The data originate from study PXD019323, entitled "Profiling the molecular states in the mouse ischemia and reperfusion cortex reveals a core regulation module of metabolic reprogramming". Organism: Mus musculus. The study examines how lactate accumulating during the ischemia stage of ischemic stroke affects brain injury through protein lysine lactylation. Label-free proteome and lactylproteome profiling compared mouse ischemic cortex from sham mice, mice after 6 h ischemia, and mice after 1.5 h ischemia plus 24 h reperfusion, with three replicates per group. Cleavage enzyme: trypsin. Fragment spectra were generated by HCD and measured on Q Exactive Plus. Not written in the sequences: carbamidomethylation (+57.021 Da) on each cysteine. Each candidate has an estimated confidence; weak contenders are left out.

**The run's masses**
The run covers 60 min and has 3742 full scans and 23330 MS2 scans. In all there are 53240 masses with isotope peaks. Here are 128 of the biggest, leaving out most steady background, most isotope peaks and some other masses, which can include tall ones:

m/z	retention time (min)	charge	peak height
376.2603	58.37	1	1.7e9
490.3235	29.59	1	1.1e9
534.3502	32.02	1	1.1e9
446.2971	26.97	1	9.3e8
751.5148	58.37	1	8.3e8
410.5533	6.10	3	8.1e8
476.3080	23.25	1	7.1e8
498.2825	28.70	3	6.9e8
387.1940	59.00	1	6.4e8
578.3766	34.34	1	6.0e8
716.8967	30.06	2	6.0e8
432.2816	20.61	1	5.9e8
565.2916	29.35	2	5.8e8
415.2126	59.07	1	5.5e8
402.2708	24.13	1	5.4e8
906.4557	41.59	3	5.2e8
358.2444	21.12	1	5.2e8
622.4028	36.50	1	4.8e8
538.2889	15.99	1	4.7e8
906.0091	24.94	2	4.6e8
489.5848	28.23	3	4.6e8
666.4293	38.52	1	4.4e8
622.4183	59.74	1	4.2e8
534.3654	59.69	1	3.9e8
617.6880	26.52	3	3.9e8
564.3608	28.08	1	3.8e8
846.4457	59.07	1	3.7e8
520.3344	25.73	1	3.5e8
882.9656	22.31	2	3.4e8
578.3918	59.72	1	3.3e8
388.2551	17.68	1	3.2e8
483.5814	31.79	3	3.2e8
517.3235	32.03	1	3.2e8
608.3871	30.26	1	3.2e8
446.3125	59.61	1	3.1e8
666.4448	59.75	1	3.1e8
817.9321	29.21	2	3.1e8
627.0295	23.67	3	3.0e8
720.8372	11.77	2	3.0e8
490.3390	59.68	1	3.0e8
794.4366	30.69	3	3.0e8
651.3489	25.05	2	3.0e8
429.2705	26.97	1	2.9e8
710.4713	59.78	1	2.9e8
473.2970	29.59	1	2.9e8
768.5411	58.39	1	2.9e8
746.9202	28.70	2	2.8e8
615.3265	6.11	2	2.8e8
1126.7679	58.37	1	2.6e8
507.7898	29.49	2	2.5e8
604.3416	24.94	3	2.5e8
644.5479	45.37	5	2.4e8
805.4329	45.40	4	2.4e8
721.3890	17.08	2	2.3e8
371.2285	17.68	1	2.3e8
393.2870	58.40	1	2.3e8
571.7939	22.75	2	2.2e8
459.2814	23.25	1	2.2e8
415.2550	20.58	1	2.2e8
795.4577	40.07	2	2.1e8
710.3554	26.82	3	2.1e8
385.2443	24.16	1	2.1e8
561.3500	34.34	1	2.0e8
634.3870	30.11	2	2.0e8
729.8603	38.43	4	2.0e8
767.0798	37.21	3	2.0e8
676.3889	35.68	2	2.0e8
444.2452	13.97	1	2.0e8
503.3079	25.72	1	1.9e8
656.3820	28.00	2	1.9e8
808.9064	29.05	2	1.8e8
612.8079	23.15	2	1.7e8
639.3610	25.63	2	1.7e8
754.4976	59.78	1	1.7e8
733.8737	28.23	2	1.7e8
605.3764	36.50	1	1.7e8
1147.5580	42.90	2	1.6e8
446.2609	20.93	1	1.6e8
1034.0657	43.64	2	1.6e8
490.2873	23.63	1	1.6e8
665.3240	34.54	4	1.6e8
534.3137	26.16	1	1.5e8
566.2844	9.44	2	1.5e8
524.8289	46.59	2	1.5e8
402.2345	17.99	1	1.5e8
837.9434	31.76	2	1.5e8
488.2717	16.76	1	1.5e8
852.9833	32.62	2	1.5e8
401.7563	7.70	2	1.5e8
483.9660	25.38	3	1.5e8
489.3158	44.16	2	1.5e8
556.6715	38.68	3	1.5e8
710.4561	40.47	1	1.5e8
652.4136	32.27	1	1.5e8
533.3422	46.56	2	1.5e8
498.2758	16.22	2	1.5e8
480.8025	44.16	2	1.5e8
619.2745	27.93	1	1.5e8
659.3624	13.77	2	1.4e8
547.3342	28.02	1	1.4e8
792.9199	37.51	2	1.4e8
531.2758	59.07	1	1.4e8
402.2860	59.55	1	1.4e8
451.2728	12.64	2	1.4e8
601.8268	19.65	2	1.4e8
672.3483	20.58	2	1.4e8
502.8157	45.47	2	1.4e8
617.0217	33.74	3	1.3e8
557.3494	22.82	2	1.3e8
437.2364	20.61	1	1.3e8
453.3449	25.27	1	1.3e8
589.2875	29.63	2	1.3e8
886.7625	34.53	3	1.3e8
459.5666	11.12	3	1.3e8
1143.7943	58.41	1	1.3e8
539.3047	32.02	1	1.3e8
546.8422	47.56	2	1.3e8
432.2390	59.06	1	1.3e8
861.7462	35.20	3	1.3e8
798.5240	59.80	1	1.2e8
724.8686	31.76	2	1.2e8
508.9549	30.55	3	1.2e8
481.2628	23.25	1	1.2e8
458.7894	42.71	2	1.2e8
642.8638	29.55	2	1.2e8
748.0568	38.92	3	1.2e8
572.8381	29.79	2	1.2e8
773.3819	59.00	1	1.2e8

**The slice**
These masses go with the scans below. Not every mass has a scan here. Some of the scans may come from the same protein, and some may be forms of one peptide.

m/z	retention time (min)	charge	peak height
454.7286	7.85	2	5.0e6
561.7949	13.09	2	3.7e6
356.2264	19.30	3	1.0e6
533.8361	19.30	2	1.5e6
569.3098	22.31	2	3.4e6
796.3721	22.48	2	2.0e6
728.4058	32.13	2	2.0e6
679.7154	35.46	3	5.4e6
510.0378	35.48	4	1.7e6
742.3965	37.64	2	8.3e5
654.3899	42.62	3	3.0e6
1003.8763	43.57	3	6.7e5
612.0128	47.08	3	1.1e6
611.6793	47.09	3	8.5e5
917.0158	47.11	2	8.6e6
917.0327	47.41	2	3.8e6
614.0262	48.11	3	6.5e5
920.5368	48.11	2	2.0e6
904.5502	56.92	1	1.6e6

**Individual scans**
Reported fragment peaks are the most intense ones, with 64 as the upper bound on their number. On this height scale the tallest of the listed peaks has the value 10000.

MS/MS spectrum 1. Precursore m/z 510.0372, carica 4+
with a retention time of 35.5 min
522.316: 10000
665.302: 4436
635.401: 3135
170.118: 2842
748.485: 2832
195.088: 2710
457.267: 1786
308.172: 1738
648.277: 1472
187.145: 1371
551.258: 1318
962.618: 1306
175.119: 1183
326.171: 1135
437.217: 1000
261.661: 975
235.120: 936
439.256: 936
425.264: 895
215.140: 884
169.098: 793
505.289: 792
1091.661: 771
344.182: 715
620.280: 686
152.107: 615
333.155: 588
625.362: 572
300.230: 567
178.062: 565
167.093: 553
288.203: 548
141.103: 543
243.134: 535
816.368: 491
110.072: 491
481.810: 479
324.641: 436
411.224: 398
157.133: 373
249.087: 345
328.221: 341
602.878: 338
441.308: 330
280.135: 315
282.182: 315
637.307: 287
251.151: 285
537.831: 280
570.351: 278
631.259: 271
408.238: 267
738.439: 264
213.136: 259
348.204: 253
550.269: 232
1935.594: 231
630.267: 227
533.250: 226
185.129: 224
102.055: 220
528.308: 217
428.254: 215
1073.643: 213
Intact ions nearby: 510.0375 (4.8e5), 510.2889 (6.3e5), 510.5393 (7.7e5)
Candidate: GHLENNPALEK(hib)LLPHIR, 90%
From: Large ribosomal subunit protein uL10 (Rplp0, P14869)
Peak assignments: 175.12 is y1 +R, 288.20 is y2 +I, 425.26 is y3 +H, 213.14 is y3++, 522.32 is y4 +P, 261.66 is y4++, 635.40 is y5 +L, 748.49 is y6 +L, 962.62 is y7 +K(hib), 481.81 is y7++, 1091.66 is y8 +E, 602.88 is y9++ +L, 195.09 is b2 +GH, 308.17 is b3 +L, 437.22 is b4 +E, 551.26 is b5 +N, 665.30 is b6 +N, 333.16 is b6++, 408.24 is y3-NH3, 505.29 is y4-NH3, 1073.64 is y8-H2O, 533.25 is b5-H2O, 648.28 is b6-NH3, 324.64 is b6-NH3++, 816.37 is b8-NH3, 167.09 is a2, 637.31 is a6, 141.10 is int PA-CO, 157.13 is int AL-CO, 169.10 is int PA, 185.13 is int AL, 215.14 is int LE-CO, 235.12 is int PH, 243.13 is int LE, 251.15 is int HL, 282.18 is int PAL, 300.23 is int K(hib)L-CO, 326.17 is int EK(hib)-H2O, 328.22 is int K(hib)L, 344.18 is int EK(hib), 348.20 is int LPH, 411.22 is int PALE, 439.26 is int LEK(hib)-H2O, 441.31 is int K(hib)LL, 457.27 is int LEK(hib), 528.31 is int ALEK(hib), 570.35 is int LEK(hib)L, 625.36 is int PALEK(hib), 738.44 is int PALEK(hib)L, 102.06 is immonium E, 110.07 is immonium H

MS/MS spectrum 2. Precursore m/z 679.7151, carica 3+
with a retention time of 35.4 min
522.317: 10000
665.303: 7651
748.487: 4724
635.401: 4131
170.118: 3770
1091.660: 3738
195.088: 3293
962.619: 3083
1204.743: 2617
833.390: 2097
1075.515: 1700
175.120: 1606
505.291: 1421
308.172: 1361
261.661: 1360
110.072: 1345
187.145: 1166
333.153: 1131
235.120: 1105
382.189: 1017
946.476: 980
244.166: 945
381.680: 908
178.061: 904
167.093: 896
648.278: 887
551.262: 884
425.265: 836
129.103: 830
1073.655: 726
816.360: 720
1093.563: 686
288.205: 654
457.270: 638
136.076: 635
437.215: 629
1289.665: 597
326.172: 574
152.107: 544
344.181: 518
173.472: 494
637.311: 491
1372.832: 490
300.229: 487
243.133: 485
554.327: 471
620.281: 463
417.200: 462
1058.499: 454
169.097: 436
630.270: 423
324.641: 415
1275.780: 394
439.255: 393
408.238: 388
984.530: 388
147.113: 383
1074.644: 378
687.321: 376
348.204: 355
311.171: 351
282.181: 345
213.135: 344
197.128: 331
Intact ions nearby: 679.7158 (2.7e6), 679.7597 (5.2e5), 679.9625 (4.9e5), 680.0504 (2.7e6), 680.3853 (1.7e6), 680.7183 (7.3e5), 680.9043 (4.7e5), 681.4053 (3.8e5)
Same neutral mass as scan 1, in a different charge state and at about the same time. The peaks in common include that scan's y3, y3++, y4, y4++, y5, y6, y7 and y8.
Candidate: GHLENNPALEK(hib)LLPHIR, 90%
From: Large ribosomal subunit protein uL10 (Rplp0, P14869)
Peak assignments: 175.12 is y1 +R, 288.21 is y2 +I, 425.27 is y3 +H, 213.14 is y3++, 522.32 is y4 +P, 261.66 is y4++, 635.40 is y5 +L, 748.49 is y6 +L, 962.62 is y7 +K(hib), 1091.66 is y8 +E, 1204.74 is y9 +L, 1275.78 is y10 +A, 1372.83 is y11 +P, 195.09 is b2 +GH, 308.17 is b3 +L, 437.22 is b4 +E, 551.26 is b5 +N, 665.30 is b6 +N, 333.15 is b6++, 381.68 is b7++ +P, 833.39 is b8 +A, 417.20 is b8++, 946.48 is b9 +L, 1075.52 is b10 +E, 1289.67 is b11 +K(hib), 408.24 is y3-NH3, 505.29 is y4-NH3, 1073.66 is y8-H2O, 1074.64 is y8-NH3, 648.28 is b6-NH3, 324.64 is b6-NH3++, 816.36 is b8-NH3, 1058.50 is b10-NH3, 167.09 is a2, 637.31 is a6, 169.10 is int PA, 235.12 is int PH, 243.13 is int LE, 282.18 is int PAL, 326.17 is int EK(hib)-H2O, 344.18 is int EK(hib), 348.20 is int LPH, 439.26 is int LEK(hib)-H2O, 457.27 is int LEK(hib), 110.07 is immonium H

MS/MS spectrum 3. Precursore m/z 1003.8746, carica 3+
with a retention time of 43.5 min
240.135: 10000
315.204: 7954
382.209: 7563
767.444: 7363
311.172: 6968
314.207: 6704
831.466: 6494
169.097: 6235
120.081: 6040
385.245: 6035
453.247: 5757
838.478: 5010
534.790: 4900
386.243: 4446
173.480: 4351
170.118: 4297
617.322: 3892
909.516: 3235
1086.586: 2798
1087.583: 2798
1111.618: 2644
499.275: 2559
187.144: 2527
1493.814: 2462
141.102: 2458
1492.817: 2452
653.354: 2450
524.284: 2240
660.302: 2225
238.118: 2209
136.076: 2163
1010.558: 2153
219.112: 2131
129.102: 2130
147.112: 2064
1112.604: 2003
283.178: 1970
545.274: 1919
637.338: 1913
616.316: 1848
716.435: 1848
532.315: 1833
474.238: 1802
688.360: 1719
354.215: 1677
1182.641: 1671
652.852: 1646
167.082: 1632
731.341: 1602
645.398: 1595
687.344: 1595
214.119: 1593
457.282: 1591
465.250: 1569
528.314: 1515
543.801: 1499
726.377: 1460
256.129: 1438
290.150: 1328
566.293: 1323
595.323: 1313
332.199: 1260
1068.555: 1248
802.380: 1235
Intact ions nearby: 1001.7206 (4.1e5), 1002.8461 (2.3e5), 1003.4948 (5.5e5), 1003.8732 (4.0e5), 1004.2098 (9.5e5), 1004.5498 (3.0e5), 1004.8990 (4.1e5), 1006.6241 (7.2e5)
Candidate: VK(hib)AFLADPSAFAAAAPAAAATTAAPAAAAAPAK, 90%
From: Large ribosomal subunit protein uL10 (Rplp0, P14869)
Peak assignments: 147.11 is y1 +K, 315.20 is y3 +PA, 386.24 is y4 +A, 457.28 is y5 +A, 528.31 is y6 +A, 767.44 is y9 +PAA, 838.48 is y10 +A, 909.52 is y11 +A, 1010.56 is y12 +T, 1111.62 is y13 +T, 1182.64 is y14 +A, 1492.82 is y18, 314.21 is b2 +VK(hib), 385.25 is b3 +A, 532.32 is b4 +F, 645.40 is b5 +L, 716.44 is b6 +A, 831.47 is b7 +D, 1086.59 is b10 +PSA, 543.80 is b10++, 617.32 is b11++ +F, 652.85 is b12++ +A, 688.36 is b13++ +A, 129.10 is y1-H2O, 653.35 is y8-NH3, 499.28 is b9-H2O++, 1068.56 is b10-H2O, 534.79 is b10-H2O++, 141.10 is int AP-CO, 169.10 is int AP, 214.12 is int AAA, 219.11 is int AF, 238.12 is int PSA-H2O, 240.14 is int AAP, 256.13 is int PSA, 290.15 is int AFA, 311.17 is int AAAP, 332.20 is int AFL, 382.21 is int PAAAA, 453.25 is int PAAAAA, 474.24 is int PSAFA, 545.27 is int PSAFAA, 120.08 is immonium F, 1087.58 is b10 13C, 1493.81 is y18 13C

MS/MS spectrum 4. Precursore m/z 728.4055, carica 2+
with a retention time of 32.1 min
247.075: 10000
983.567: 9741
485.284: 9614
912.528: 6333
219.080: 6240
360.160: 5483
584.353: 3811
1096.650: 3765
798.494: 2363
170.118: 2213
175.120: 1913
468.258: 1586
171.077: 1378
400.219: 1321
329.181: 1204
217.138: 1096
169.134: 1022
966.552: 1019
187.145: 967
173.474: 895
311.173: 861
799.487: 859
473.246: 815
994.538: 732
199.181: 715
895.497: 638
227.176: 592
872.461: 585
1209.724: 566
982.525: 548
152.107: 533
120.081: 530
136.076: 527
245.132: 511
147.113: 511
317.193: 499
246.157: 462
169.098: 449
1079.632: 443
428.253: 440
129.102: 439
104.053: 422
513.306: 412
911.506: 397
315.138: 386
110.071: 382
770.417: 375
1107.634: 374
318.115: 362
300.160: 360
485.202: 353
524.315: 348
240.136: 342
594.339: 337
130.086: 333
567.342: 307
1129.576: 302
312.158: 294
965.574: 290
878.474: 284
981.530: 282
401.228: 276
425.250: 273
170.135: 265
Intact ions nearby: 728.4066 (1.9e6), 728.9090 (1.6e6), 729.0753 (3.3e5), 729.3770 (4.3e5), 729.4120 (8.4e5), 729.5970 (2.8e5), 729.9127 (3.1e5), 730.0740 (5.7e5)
Candidate: DMLLANK(hib)VPAAAR, 90%
From: Large ribosomal subunit protein uL10 (Rplp0, P14869)
Peak assignments: 175.12 is y1 +R, 246.16 is y2 +A, 317.19 is y3 +A, 485.28 is y5 +PA, 584.35 is y6 +V, 912.53 is y8 +NK(hib), 983.57 is y9 +A, 1096.65 is y10 +L, 247.08 is b2 +DM, 360.16 is b3 +L, 473.25 is b4 +L, 872.46 is b7 +ANK(hib), 468.26 is y5-NH3, 895.50 is y8-NH3, 1079.63 is y10-NH3, 219.08 is a2, 169.10 is int PA, 199.18 is int LL-CO, 217.14 is int ML-CO, 227.18 is int LL, 240.14 is int PAA, 245.13 is int ML, 311.17 is int PAAA, 329.18 is int NK(hib), 400.22 is int ANK(hib), 428.25 is int NK(hib)V, 513.31 is int LANK(hib), 104.05 is immonium M

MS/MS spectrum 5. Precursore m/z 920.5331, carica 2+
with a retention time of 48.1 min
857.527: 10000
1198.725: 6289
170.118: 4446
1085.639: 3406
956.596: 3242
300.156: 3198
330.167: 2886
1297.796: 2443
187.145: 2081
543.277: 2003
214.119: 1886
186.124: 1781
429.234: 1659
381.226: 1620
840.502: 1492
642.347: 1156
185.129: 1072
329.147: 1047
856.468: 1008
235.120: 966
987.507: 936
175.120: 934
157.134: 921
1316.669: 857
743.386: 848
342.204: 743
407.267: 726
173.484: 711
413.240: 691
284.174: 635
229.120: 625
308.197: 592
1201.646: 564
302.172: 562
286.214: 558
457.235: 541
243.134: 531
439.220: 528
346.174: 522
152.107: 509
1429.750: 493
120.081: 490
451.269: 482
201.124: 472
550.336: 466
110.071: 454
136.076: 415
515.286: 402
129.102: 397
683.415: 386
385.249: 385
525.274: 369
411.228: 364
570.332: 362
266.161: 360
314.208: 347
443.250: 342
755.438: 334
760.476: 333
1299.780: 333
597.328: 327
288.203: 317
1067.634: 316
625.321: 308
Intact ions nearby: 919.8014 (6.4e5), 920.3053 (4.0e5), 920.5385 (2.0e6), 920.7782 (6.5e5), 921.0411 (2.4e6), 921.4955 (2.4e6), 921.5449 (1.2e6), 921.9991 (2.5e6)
Candidate: NVDK(hib)VLEVPPIVYLR, 90%
From: Cytosolic acyl coenzyme A thioester hydrolase (Acot7, Q91V12)
Peak assignments: 175.12 is y1 +R, 288.20 is y2 +L, 451.27 is y3 +Y, 550.34 is y4 +V, 760.48 is y6 +PI, 857.53 is y7 +P, 956.60 is y8 +V, 1085.64 is y9 +E, 1198.73 is y10 +L, 1297.80 is y11 +V, 214.12 is b2 +NV, 329.15 is b3 +D, 543.28 is b4 +K(hib), 642.35 is b5 +V, 755.44 is b6 +L, 840.50 is y7-NH3, 1067.63 is y9-H2O, 525.27 is b4-H2O, 625.32 is b5-NH3, 186.12 is a2, 515.29 is a4, 201.12 is int EV-CO, 229.12 is int EV, 243.13 is int LE, 286.21 is int K(hib)V-CO, 302.17 is int DK(hib)-CO, 308.20 is int PPI, 314.21 is int K(hib)V, 330.17 is int DK(hib), 342.20 is int VLE, 407.27 is int VPPI, 429.23 is int VDK(hib), 570.33 is int PPIVY, 683.42 is int PPIVYL, 136.08 is immonium Y

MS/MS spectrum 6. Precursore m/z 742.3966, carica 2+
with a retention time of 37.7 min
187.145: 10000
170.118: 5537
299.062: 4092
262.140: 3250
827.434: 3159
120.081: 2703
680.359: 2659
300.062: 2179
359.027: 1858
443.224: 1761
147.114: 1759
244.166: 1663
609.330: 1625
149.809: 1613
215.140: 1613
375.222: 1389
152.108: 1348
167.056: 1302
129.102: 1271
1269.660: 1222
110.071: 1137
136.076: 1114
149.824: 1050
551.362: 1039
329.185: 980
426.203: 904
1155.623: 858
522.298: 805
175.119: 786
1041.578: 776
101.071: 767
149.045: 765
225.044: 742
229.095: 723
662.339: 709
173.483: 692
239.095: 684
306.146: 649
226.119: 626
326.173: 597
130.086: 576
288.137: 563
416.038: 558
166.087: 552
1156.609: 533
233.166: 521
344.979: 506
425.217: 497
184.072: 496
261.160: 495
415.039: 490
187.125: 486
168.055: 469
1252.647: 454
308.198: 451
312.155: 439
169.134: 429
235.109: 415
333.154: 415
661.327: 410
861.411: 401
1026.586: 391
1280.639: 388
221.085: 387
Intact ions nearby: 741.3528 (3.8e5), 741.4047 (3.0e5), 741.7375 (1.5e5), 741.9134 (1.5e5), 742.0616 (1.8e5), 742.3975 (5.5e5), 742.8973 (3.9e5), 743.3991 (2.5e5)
Candidate: TLNNK(hib)FASFIDK, 90%
Peak assignments: 147.11 is y1 +K, 262.14 is y2 +D, 375.22 is y3 +I, 522.30 is y4 +F, 609.33 is y5 +S, 680.36 is y6 +A, 827.43 is y7 +F, 1041.58 is y8 +K(hib), 1155.62 is y9 +N, 1269.66 is y10 +N, 215.14 is b2 +TL, 329.19 is b3 +N, 443.22 is b4 +N, 129.10 is y1-H2O, 130.09 is y1-NH3, 662.34 is y6-H2O, 1252.65 is y10-NH3, 312.16 is b3-NH3, 425.22 is b4-H2O, 426.20 is b4-NH3, 187.15 is a2, 229.10 is int NN, 233.17 is int FI-CO, 235.11 is int SF, 261.16 is int FI, 288.14 is int FAS-H2O, 306.15 is int FAS, 120.08 is immonium F

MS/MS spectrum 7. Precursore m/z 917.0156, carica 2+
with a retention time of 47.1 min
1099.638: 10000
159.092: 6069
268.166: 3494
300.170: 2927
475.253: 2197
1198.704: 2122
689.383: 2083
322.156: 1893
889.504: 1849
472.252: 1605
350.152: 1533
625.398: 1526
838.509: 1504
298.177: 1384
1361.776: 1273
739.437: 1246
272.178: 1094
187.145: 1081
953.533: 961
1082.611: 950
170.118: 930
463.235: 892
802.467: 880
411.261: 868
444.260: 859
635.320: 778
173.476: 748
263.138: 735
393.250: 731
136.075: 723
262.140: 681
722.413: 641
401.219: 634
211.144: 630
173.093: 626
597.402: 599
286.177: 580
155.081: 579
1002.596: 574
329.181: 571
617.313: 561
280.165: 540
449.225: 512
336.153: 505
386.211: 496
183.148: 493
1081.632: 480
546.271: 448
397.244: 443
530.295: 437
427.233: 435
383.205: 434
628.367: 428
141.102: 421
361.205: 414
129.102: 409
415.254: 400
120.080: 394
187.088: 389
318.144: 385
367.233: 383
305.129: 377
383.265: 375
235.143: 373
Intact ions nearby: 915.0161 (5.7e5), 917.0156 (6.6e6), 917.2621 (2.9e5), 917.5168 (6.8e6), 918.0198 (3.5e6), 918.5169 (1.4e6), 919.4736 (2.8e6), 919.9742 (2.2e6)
Candidate: ATLWYVPLSLK(hib)NVDK, 90%
From: Cytosolic acyl coenzyme A thioester hydrolase (Acot7, Q91V12)
Peak assignments: 262.14 is y2 +DK, 361.21 is y3 +V, 475.25 is y4 +N, 689.38 is y5 +K(hib), 802.47 is y6 +L, 889.50 is y7 +S, 1099.64 is y9 +PL, 1198.70 is y10 +V, 1361.78 is y11 +Y, 173.09 is b2 +AT, 286.18 is b3 +L, 472.25 is b4 +W, 635.32 is b5 +Y, 129.10 is y1-H2O, 1081.63 is y9-H2O, 1082.61 is y9-NH3, 155.08 is b2-H2O, 268.17 is b3-H2O, 617.31 is b5-H2O, 444.26 is a4, 183.15 is int PL-CO, 211.14 is int PL, 235.14 is int YV-CO, 263.14 is int YV, 272.18 is int LW-CO, 280.17 is int PLS-H2O, 298.18 is int PLS, 300.17 is int LW, 322.16 is int WY-CO, 329.18 is int K(hib)N, 350.15 is int WY, 397.24 is int VPLS, 401.22 is int TLW, 411.26 is int PLSL, 415.25 is int SLK(hib), 463.24 is int LWY, 546.27 is int WYVP, 739.44 is int PLSLK(hib)N, 136.08 is immonium Y, 159.09 is immonium W

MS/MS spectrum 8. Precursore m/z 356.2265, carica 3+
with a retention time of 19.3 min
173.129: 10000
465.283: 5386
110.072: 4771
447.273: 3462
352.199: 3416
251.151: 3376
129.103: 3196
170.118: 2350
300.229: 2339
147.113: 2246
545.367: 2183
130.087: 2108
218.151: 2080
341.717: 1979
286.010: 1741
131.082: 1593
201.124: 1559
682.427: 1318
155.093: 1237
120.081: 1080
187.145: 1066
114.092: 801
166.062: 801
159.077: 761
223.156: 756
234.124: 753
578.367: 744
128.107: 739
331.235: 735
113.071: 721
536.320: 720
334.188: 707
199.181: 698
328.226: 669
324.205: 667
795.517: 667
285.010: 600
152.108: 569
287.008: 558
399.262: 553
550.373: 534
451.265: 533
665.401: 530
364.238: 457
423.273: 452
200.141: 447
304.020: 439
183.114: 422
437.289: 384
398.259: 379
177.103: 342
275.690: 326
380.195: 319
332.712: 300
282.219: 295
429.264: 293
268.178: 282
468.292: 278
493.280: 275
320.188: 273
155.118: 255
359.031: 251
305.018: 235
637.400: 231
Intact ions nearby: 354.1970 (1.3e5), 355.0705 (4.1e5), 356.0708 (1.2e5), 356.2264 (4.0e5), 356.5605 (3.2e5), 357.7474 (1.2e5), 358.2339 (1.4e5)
Candidate: ASILHK(hib)IAK, 90%
From: Sodium/potassium/calcium exchanger 2 (Slc24a2, Q8BUN9)
Peak assignments: 147.11 is y1 +K, 218.15 is y2 +A, 331.24 is y3 +I, 545.37 is y4 +K(hib), 682.43 is y5 +H, 341.72 is y5++, 795.52 is y6 +L, 398.26 is y6++, 159.08 is b2 +AS, 129.10 is y1-H2O, 130.09 is y1-NH3, 200.14 is y2-H2O, 201.12 is y2-NH3, 665.40 is y5-NH3, 131.08 is a2, 364.24 is int ILH, 399.26 is int K(hib)IA, 451.27 is int SILH, 465.28 is int LHK(hib), 536.32 is int HK(hib)IA, 578.37 is int ILHK(hib), 110.07 is immonium H

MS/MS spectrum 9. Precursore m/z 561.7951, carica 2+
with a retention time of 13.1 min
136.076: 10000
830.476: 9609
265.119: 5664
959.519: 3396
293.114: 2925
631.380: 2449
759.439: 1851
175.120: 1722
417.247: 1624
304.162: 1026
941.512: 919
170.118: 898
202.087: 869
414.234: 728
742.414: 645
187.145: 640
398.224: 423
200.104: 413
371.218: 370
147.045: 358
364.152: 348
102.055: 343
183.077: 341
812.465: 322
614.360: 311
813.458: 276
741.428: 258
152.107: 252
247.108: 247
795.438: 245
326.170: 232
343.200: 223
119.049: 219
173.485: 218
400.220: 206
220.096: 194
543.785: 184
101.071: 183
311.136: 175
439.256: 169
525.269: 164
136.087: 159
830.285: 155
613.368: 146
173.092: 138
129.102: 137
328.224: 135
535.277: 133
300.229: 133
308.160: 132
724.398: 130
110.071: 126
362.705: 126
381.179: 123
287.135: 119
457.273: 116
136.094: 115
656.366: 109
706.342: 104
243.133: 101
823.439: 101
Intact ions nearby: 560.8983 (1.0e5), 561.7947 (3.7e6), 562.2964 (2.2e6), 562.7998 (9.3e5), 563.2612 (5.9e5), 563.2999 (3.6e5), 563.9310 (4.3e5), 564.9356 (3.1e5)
Candidate: YEAQK(hib)LER, 90%
From: Cytosolic acyl coenzyme A thioester hydrolase (Acot7, Q91V12)
Peak assignments: 175.12 is y1 +R, 304.16 is y2 +E, 417.25 is y3 +L, 631.38 is y4 +K(hib), 759.44 is y5 +Q, 830.48 is y6 +A, 959.52 is y7 +E, 293.11 is b2 +YE, 364.15 is b3 +A, 706.34 is b5 +QK(hib), 287.14 is y2-NH3, 400.22 is y3-NH3, 613.37 is y4-H2O, 741.43 is y5-H2O, 742.41 is y5-NH3, 371.22 is y5-H2O++, 812.47 is y6-H2O, 941.51 is y7-H2O, 265.12 is a2, 200.10 is int AQ, 243.13 is int LE, 300.23 is int K(hib)L-CO, 328.22 is int K(hib)L, 343.20 is int QK(hib), 414.23 is int AQK(hib), 101.07 is immonium Q, 102.06 is immonium E, 136.08 is immonium Y

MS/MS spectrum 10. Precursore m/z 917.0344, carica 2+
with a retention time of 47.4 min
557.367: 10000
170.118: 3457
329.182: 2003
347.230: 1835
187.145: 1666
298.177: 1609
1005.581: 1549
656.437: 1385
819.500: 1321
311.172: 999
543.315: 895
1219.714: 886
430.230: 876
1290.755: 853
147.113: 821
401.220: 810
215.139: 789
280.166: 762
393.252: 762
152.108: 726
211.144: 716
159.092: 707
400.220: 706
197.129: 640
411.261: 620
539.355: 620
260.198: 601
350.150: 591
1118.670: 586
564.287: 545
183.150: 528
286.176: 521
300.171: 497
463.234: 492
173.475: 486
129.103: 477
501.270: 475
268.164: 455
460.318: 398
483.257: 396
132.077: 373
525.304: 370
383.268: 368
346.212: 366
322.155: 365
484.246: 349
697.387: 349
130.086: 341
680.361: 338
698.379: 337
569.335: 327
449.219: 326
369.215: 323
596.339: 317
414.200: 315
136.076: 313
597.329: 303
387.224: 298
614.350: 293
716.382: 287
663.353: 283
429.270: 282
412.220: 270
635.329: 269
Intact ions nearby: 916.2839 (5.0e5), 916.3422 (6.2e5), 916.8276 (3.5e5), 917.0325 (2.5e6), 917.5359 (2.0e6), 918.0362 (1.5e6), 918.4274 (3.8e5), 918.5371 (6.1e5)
Candidate: LTNK(hib)ATLWYVPLSLK, 90%
From: Cytosolic acyl coenzyme A thioester hydrolase (Acot7, Q91V12)
Peak assignments: 147.11 is y1 +K, 260.20 is y2 +L, 347.23 is y3 +S, 460.32 is y4 +L, 557.37 is y5 +P, 656.44 is y6 +V, 819.50 is y7 +Y, 1005.58 is y8 +W, 1118.67 is y9 +L, 1219.71 is y10 +T, 1290.76 is y11 +A, 215.14 is b2 +LT, 329.18 is b3 +N, 543.32 is b4 +K(hib), 614.35 is b5 +A, 129.10 is y1-H2O, 130.09 is y1-NH3, 539.36 is y5-H2O, 197.13 is b2-H2O, 311.17 is b3-H2O, 525.30 is b4-H2O, 596.34 is b5-H2O, 597.33 is b5-NH3, 697.39 is b6-H2O, 698.38 is b6-NH3, 187.15 is a2, 183.15 is int PL-CO, 211.14 is int PL, 280.17 is int PLS-H2O, 286.18 is int K(hib)A, 298.18 is int PLS, 300.17 is int LW, 322.16 is int WY-CO, 350.15 is int WY, 369.22 is int K(hib)AT-H2O, 387.22 is int K(hib)AT, 400.22 is int NK(hib)A, 401.22 is int TLW, 411.26 is int PLSL, 412.22 is int TNK(hib)-H2O, 430.23 is int TNK(hib), 449.22 is int WYV, 463.23 is int LWY, 501.27 is int TNK(hib)A, 564.29 is int TLWY, 136.08 is immonium Y, 159.09 is immonium W

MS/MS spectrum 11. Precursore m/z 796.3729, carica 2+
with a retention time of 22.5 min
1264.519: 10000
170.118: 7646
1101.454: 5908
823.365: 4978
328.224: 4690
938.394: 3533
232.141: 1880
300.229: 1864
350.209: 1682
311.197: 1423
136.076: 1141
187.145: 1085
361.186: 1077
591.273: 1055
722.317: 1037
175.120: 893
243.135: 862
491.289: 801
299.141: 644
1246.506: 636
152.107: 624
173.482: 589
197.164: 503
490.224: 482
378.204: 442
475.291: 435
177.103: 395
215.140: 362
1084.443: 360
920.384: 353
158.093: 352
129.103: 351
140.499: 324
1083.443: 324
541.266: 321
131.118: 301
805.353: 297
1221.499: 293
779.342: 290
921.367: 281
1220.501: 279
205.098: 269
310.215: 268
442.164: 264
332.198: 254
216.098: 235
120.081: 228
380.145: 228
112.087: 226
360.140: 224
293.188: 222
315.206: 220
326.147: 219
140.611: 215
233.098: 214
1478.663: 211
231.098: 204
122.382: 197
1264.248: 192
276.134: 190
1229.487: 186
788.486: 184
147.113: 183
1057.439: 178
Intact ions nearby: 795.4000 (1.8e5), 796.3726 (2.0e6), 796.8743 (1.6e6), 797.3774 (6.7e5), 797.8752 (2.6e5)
Candidate: LK(hib)YYDTMTEEGR, 90%
From: Sodium/potassium/calcium exchanger 2 (Slc24a2, Q8BUN9)
Peak assignments: 175.12 is y1 +R, 232.14 is y2 +G, 361.19 is y3 +E, 490.22 is y4 +E, 591.27 is y5 +T, 722.32 is y6 +M, 823.37 is y7 +T, 938.39 is y8 +D, 1101.45 is y9 +Y, 1264.52 is y10 +Y, 1478.66 is y11 +K(hib), 328.22 is b2 +LK(hib), 491.29 is b3 +Y, 158.09 is y1-NH3, 805.35 is y7-H2O, 920.38 is y8-H2O, 921.37 is y8-NH3, 1083.44 is y9-H2O, 1246.51 is y10-H2O, 310.22 is b2-H2O, 311.20 is b2-NH3, 300.23 is a2, 231.10 is int TE, 233.10 is int TM, 350.21 is int K(hib)Y-CO, 360.14 is int TEE, 378.20 is int K(hib)Y, 380.15 is int YDT, 442.16 is int YYD, 541.27 is int K(hib)YY, 112.09 is immonium R-NH3, 136.08 is immonium Y, 1084.44 is y9-H2O 13C

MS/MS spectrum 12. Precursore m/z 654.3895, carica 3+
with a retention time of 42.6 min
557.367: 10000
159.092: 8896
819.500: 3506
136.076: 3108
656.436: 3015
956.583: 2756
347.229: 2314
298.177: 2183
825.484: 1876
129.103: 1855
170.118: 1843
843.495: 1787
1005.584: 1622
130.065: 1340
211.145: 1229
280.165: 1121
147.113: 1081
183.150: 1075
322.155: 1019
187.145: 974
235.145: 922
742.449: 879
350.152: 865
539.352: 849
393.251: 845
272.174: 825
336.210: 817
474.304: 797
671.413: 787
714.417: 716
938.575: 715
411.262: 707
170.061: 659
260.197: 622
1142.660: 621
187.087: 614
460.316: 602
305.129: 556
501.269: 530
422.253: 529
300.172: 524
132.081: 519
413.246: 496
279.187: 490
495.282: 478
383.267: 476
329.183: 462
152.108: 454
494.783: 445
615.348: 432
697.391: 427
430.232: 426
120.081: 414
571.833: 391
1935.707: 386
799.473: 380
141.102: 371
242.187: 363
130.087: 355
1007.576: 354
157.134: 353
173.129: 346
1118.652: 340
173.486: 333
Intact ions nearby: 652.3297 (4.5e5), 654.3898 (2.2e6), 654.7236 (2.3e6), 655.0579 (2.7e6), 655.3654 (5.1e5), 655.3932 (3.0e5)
Against scan 10, this peptide measures about 128.09 Da heavier. Recurring here: scan 10's y1, y2, y3, y4, y5, y6, y7 and y8. Shifted by that mass: scan 10's b4 to 671.41 (b5 here), b5 to 742.45 (b6 here).
Candidate: KLTNK(hib)ATLWYVPLSLK, 70% / K(hib)LTNKATLWYVPLSLK, 20%
The fragments leave the site open.
From: Cytosolic acyl coenzyme A thioester hydrolase (Acot7, Q91V12)
Peak assignments (top candidate): 147.11 is y1 +K, 260.20 is y2 +L, 347.23 is y3 +S, 460.32 is y4 +L, 557.37 is y5 +P, 279.19 is y5++, 656.44 is y6 +V, 819.50 is y7 +Y, 1005.58 is y8 +W, 242.19 is b2 +KL, 671.41 is b5 +TNK(hib), 336.21 is b5++, 742.45 is b6 +A, 843.50 is b7 +T, 422.25 is b7++, 956.58 is b8 +L, 1142.66 is b9 +W, 571.83 is b9++, 129.10 is y1-H2O, 130.09 is y1-NH3, 539.35 is y5-H2O, 494.78 is y8-NH3++, 825.48 is b7-H2O, 413.25 is b7-H2O++, 938.58 is b8-H2O, 183.15 is int PL-CO, 211.15 is int PL, 280.17 is int PLS-H2O, 298.18 is int PLS, 300.17 is int LW, 322.16 is int WY-CO, 329.18 is int NK(hib), 350.15 is int WY, 411.26 is int PLSL, 430.23 is int TNK(hib), 501.27 is int TNK(hib)A, 136.08 is immonium Y, 159.09 is immonium W, 495.28 is y8-NH3++ 13C

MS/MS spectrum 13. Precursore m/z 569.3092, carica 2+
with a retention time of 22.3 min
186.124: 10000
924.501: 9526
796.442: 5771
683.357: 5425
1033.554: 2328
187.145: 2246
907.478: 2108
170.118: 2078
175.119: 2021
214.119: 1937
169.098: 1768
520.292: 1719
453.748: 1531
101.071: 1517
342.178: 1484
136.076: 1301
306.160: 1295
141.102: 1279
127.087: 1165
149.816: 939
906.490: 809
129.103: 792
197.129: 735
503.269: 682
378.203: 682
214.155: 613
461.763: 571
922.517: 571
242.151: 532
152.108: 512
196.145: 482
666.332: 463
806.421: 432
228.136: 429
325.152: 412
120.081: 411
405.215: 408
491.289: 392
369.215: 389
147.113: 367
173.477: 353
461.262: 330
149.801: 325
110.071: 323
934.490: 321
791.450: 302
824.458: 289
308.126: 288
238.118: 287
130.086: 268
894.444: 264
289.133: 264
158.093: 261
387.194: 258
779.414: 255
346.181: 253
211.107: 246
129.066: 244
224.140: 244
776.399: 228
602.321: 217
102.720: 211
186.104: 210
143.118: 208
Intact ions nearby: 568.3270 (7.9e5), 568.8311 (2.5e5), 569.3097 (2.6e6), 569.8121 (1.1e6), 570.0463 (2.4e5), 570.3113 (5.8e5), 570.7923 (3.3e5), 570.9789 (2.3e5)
Candidate: NVQLYK(hib)MR, 90%
From: Proteasome subunit beta type-2 (Psmb2, Q9R1P3)
Peak assignments: 175.12 is y1 +R, 306.16 is y2 +M, 520.29 is y3 +K(hib), 683.36 is y4 +Y, 796.44 is y5 +L, 924.50 is y6 +Q, 214.12 is b2 +NV, 342.18 is b3 +Q, 158.09 is y1-NH3, 289.13 is y2-NH3, 503.27 is y3-NH3, 666.33 is y4-NH3, 779.41 is y5-NH3, 907.48 is y6-NH3, 325.15 is b3-NH3, 186.12 is a2, 214.16 is int QL-CO, 228.14 is int VQ, 242.15 is int QL, 346.18 is int K(hib)M, 378.20 is int YK(hib), 405.22 is int QLY, 491.29 is int LYK(hib), 101.07 is immonium Q, 136.08 is immonium Y

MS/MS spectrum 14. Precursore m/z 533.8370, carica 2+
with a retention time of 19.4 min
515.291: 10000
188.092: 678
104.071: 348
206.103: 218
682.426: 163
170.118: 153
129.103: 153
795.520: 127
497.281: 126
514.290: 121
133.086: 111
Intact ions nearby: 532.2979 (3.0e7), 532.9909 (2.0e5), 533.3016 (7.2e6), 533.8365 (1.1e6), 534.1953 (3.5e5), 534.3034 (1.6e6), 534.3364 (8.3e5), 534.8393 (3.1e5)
Candidate: ASILHK(hib)IAK, 35% / another sequence or form, 65%
From: Sodium/potassium/calcium exchanger 2 (Slc24a2, Q8BUN9), if the peptide is right
Peak assignments: 682.43 is y5, 795.52 is y6 +L, 129.10 is y1-H2O

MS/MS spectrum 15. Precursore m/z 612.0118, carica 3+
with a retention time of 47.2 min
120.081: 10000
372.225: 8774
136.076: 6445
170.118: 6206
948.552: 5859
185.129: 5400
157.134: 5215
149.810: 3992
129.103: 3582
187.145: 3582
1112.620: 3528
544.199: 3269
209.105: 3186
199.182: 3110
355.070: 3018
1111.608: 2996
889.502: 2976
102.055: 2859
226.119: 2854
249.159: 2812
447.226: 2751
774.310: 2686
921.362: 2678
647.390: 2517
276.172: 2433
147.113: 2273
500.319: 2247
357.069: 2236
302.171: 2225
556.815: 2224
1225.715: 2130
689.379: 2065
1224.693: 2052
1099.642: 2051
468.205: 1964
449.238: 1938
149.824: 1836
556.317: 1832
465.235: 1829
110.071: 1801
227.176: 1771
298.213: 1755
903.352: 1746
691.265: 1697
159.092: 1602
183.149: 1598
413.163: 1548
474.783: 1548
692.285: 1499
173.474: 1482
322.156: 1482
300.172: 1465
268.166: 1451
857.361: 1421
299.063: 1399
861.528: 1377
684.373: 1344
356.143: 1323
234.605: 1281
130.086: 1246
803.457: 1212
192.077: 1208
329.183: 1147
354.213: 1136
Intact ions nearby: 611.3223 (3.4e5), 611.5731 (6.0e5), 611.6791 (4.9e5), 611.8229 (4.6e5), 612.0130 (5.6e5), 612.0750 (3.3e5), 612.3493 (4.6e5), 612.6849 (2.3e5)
Candidate: ATLWYVPLSLK(hib)NVDK isolated at M+1, 40% / another sequence or form, 60%
From: Cytosolic acyl coenzyme A thioester hydrolase (Acot7, Q91V12), if the peptide is right
Peak assignments: 147.11 is y1 +K, 689.38 is y5, 889.50 is y7 +SL, 1099.64 is y9 +PL, 129.10 is y1-H2O, 130.09 is y1-NH3, 268.17 is b3-H2O, 136.08 is immonium Y, 159.09 is immonium W

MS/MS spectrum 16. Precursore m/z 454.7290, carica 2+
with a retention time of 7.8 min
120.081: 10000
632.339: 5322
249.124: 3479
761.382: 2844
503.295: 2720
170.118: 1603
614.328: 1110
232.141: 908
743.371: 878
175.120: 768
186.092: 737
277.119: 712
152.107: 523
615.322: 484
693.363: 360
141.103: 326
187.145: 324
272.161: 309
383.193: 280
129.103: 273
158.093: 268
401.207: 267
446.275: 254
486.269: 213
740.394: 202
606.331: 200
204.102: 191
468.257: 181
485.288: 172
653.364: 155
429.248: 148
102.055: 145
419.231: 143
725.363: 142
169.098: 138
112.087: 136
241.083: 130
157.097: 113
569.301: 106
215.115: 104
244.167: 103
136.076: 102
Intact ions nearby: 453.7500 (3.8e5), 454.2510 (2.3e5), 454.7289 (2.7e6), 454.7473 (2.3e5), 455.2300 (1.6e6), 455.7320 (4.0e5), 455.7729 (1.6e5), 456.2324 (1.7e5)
Candidate: FEEGK(hib)GR, 90%
From: Cytosolic acyl coenzyme A thioester hydrolase (Acot7, Q91V12)
Peak assignments: 175.12 is y1 +R, 232.14 is y2 +G, 446.28 is y3 +K(hib), 503.30 is y4 +G, 632.34 is y5 +E, 761.38 is y6 +E, 277.12 is b2 +FE, 158.09 is y1-NH3, 215.12 is y2-NH3, 429.25 is y3-NH3, 485.29 is y4-H2O, 486.27 is y4-NH3, 614.33 is y5-H2O, 743.37 is y6-H2O, 249.12 is a2, 244.17 is int GK(hib)-CO, 272.16 is int GK(hib), 383.19 is int EGK(hib)-H2O, 401.21 is int EGK(hib), 102.06 is immonium E, 112.09 is immonium R-NH3, 120.08 is immonium F

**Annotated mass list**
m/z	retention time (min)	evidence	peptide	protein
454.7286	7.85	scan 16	FEEGK(hib)GR	Acot7
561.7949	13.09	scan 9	YEAQK(hib)LER	Acot7
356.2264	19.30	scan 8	ASILHK(hib)IAK	Slc24a2
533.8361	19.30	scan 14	ASILHK(hib)IAK (only a guess)	Slc24a2, if the peptide is right
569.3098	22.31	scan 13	NVQLYK(hib)MR	Psmb2
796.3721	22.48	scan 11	LK(hib)YYDTMTEEGR	Slc24a2
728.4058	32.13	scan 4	DMLLANK(hib)VPAAAR	Rplp0
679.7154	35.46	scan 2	GHLENNPALEK(hib)LLPHIR	Rplp0
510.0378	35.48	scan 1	GHLENNPALEK(hib)LLPHIR	Rplp0
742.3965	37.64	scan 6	TLNNK(hib)FASFIDK	-
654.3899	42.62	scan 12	KLTNK(hib)ATLWYVPLSLK (site uncertain)	Acot7
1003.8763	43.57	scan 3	VK(hib)AFLADPSAFAAAAPAAAATTAAPAAAAAPAK	Rplp0
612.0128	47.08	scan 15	ATLWYVPLSLK(hib)NVDK isolated at M+1 (only a guess)	Acot7, if the peptide is right
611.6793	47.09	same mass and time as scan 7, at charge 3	ATLWYVPLSLK(hib)NVDK	Acot7
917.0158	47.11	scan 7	ATLWYVPLSLK(hib)NVDK	Acot7
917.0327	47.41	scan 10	LTNK(hib)ATLWYVPLSLK	Acot7
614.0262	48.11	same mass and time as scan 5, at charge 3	NVDK(hib)VLEVPPIVYLR	Acot7
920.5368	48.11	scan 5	NVDK(hib)VLEVPPIVYLR	Acot7
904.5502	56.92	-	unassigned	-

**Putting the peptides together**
- Scans 1, 2, 3 and 4: 3 peptides of Large ribosomal subunit protein uL10 (Rplp0, P14869). These scans cover residues 67-83, 100-112 and 265-297 of its 317 residues.
- Scans 5, 7, 9, 10, 12 and 16: 6 peptides of Cytosolic acyl coenzyme A thioester hydrolase (Acot7, Q91V12). These scans cover residues 154-184, 195-202 and 359-365 of its 381 residues. Scan 15 may belong here too.
- Scans 8 and 11: 2 peptides of Sodium/potassium/calcium exchanger 2 (Slc24a2, Q8BUN9). These scans cover residues 368-379 and 384-392 of its 666 residues. Scan 14 may belong here too.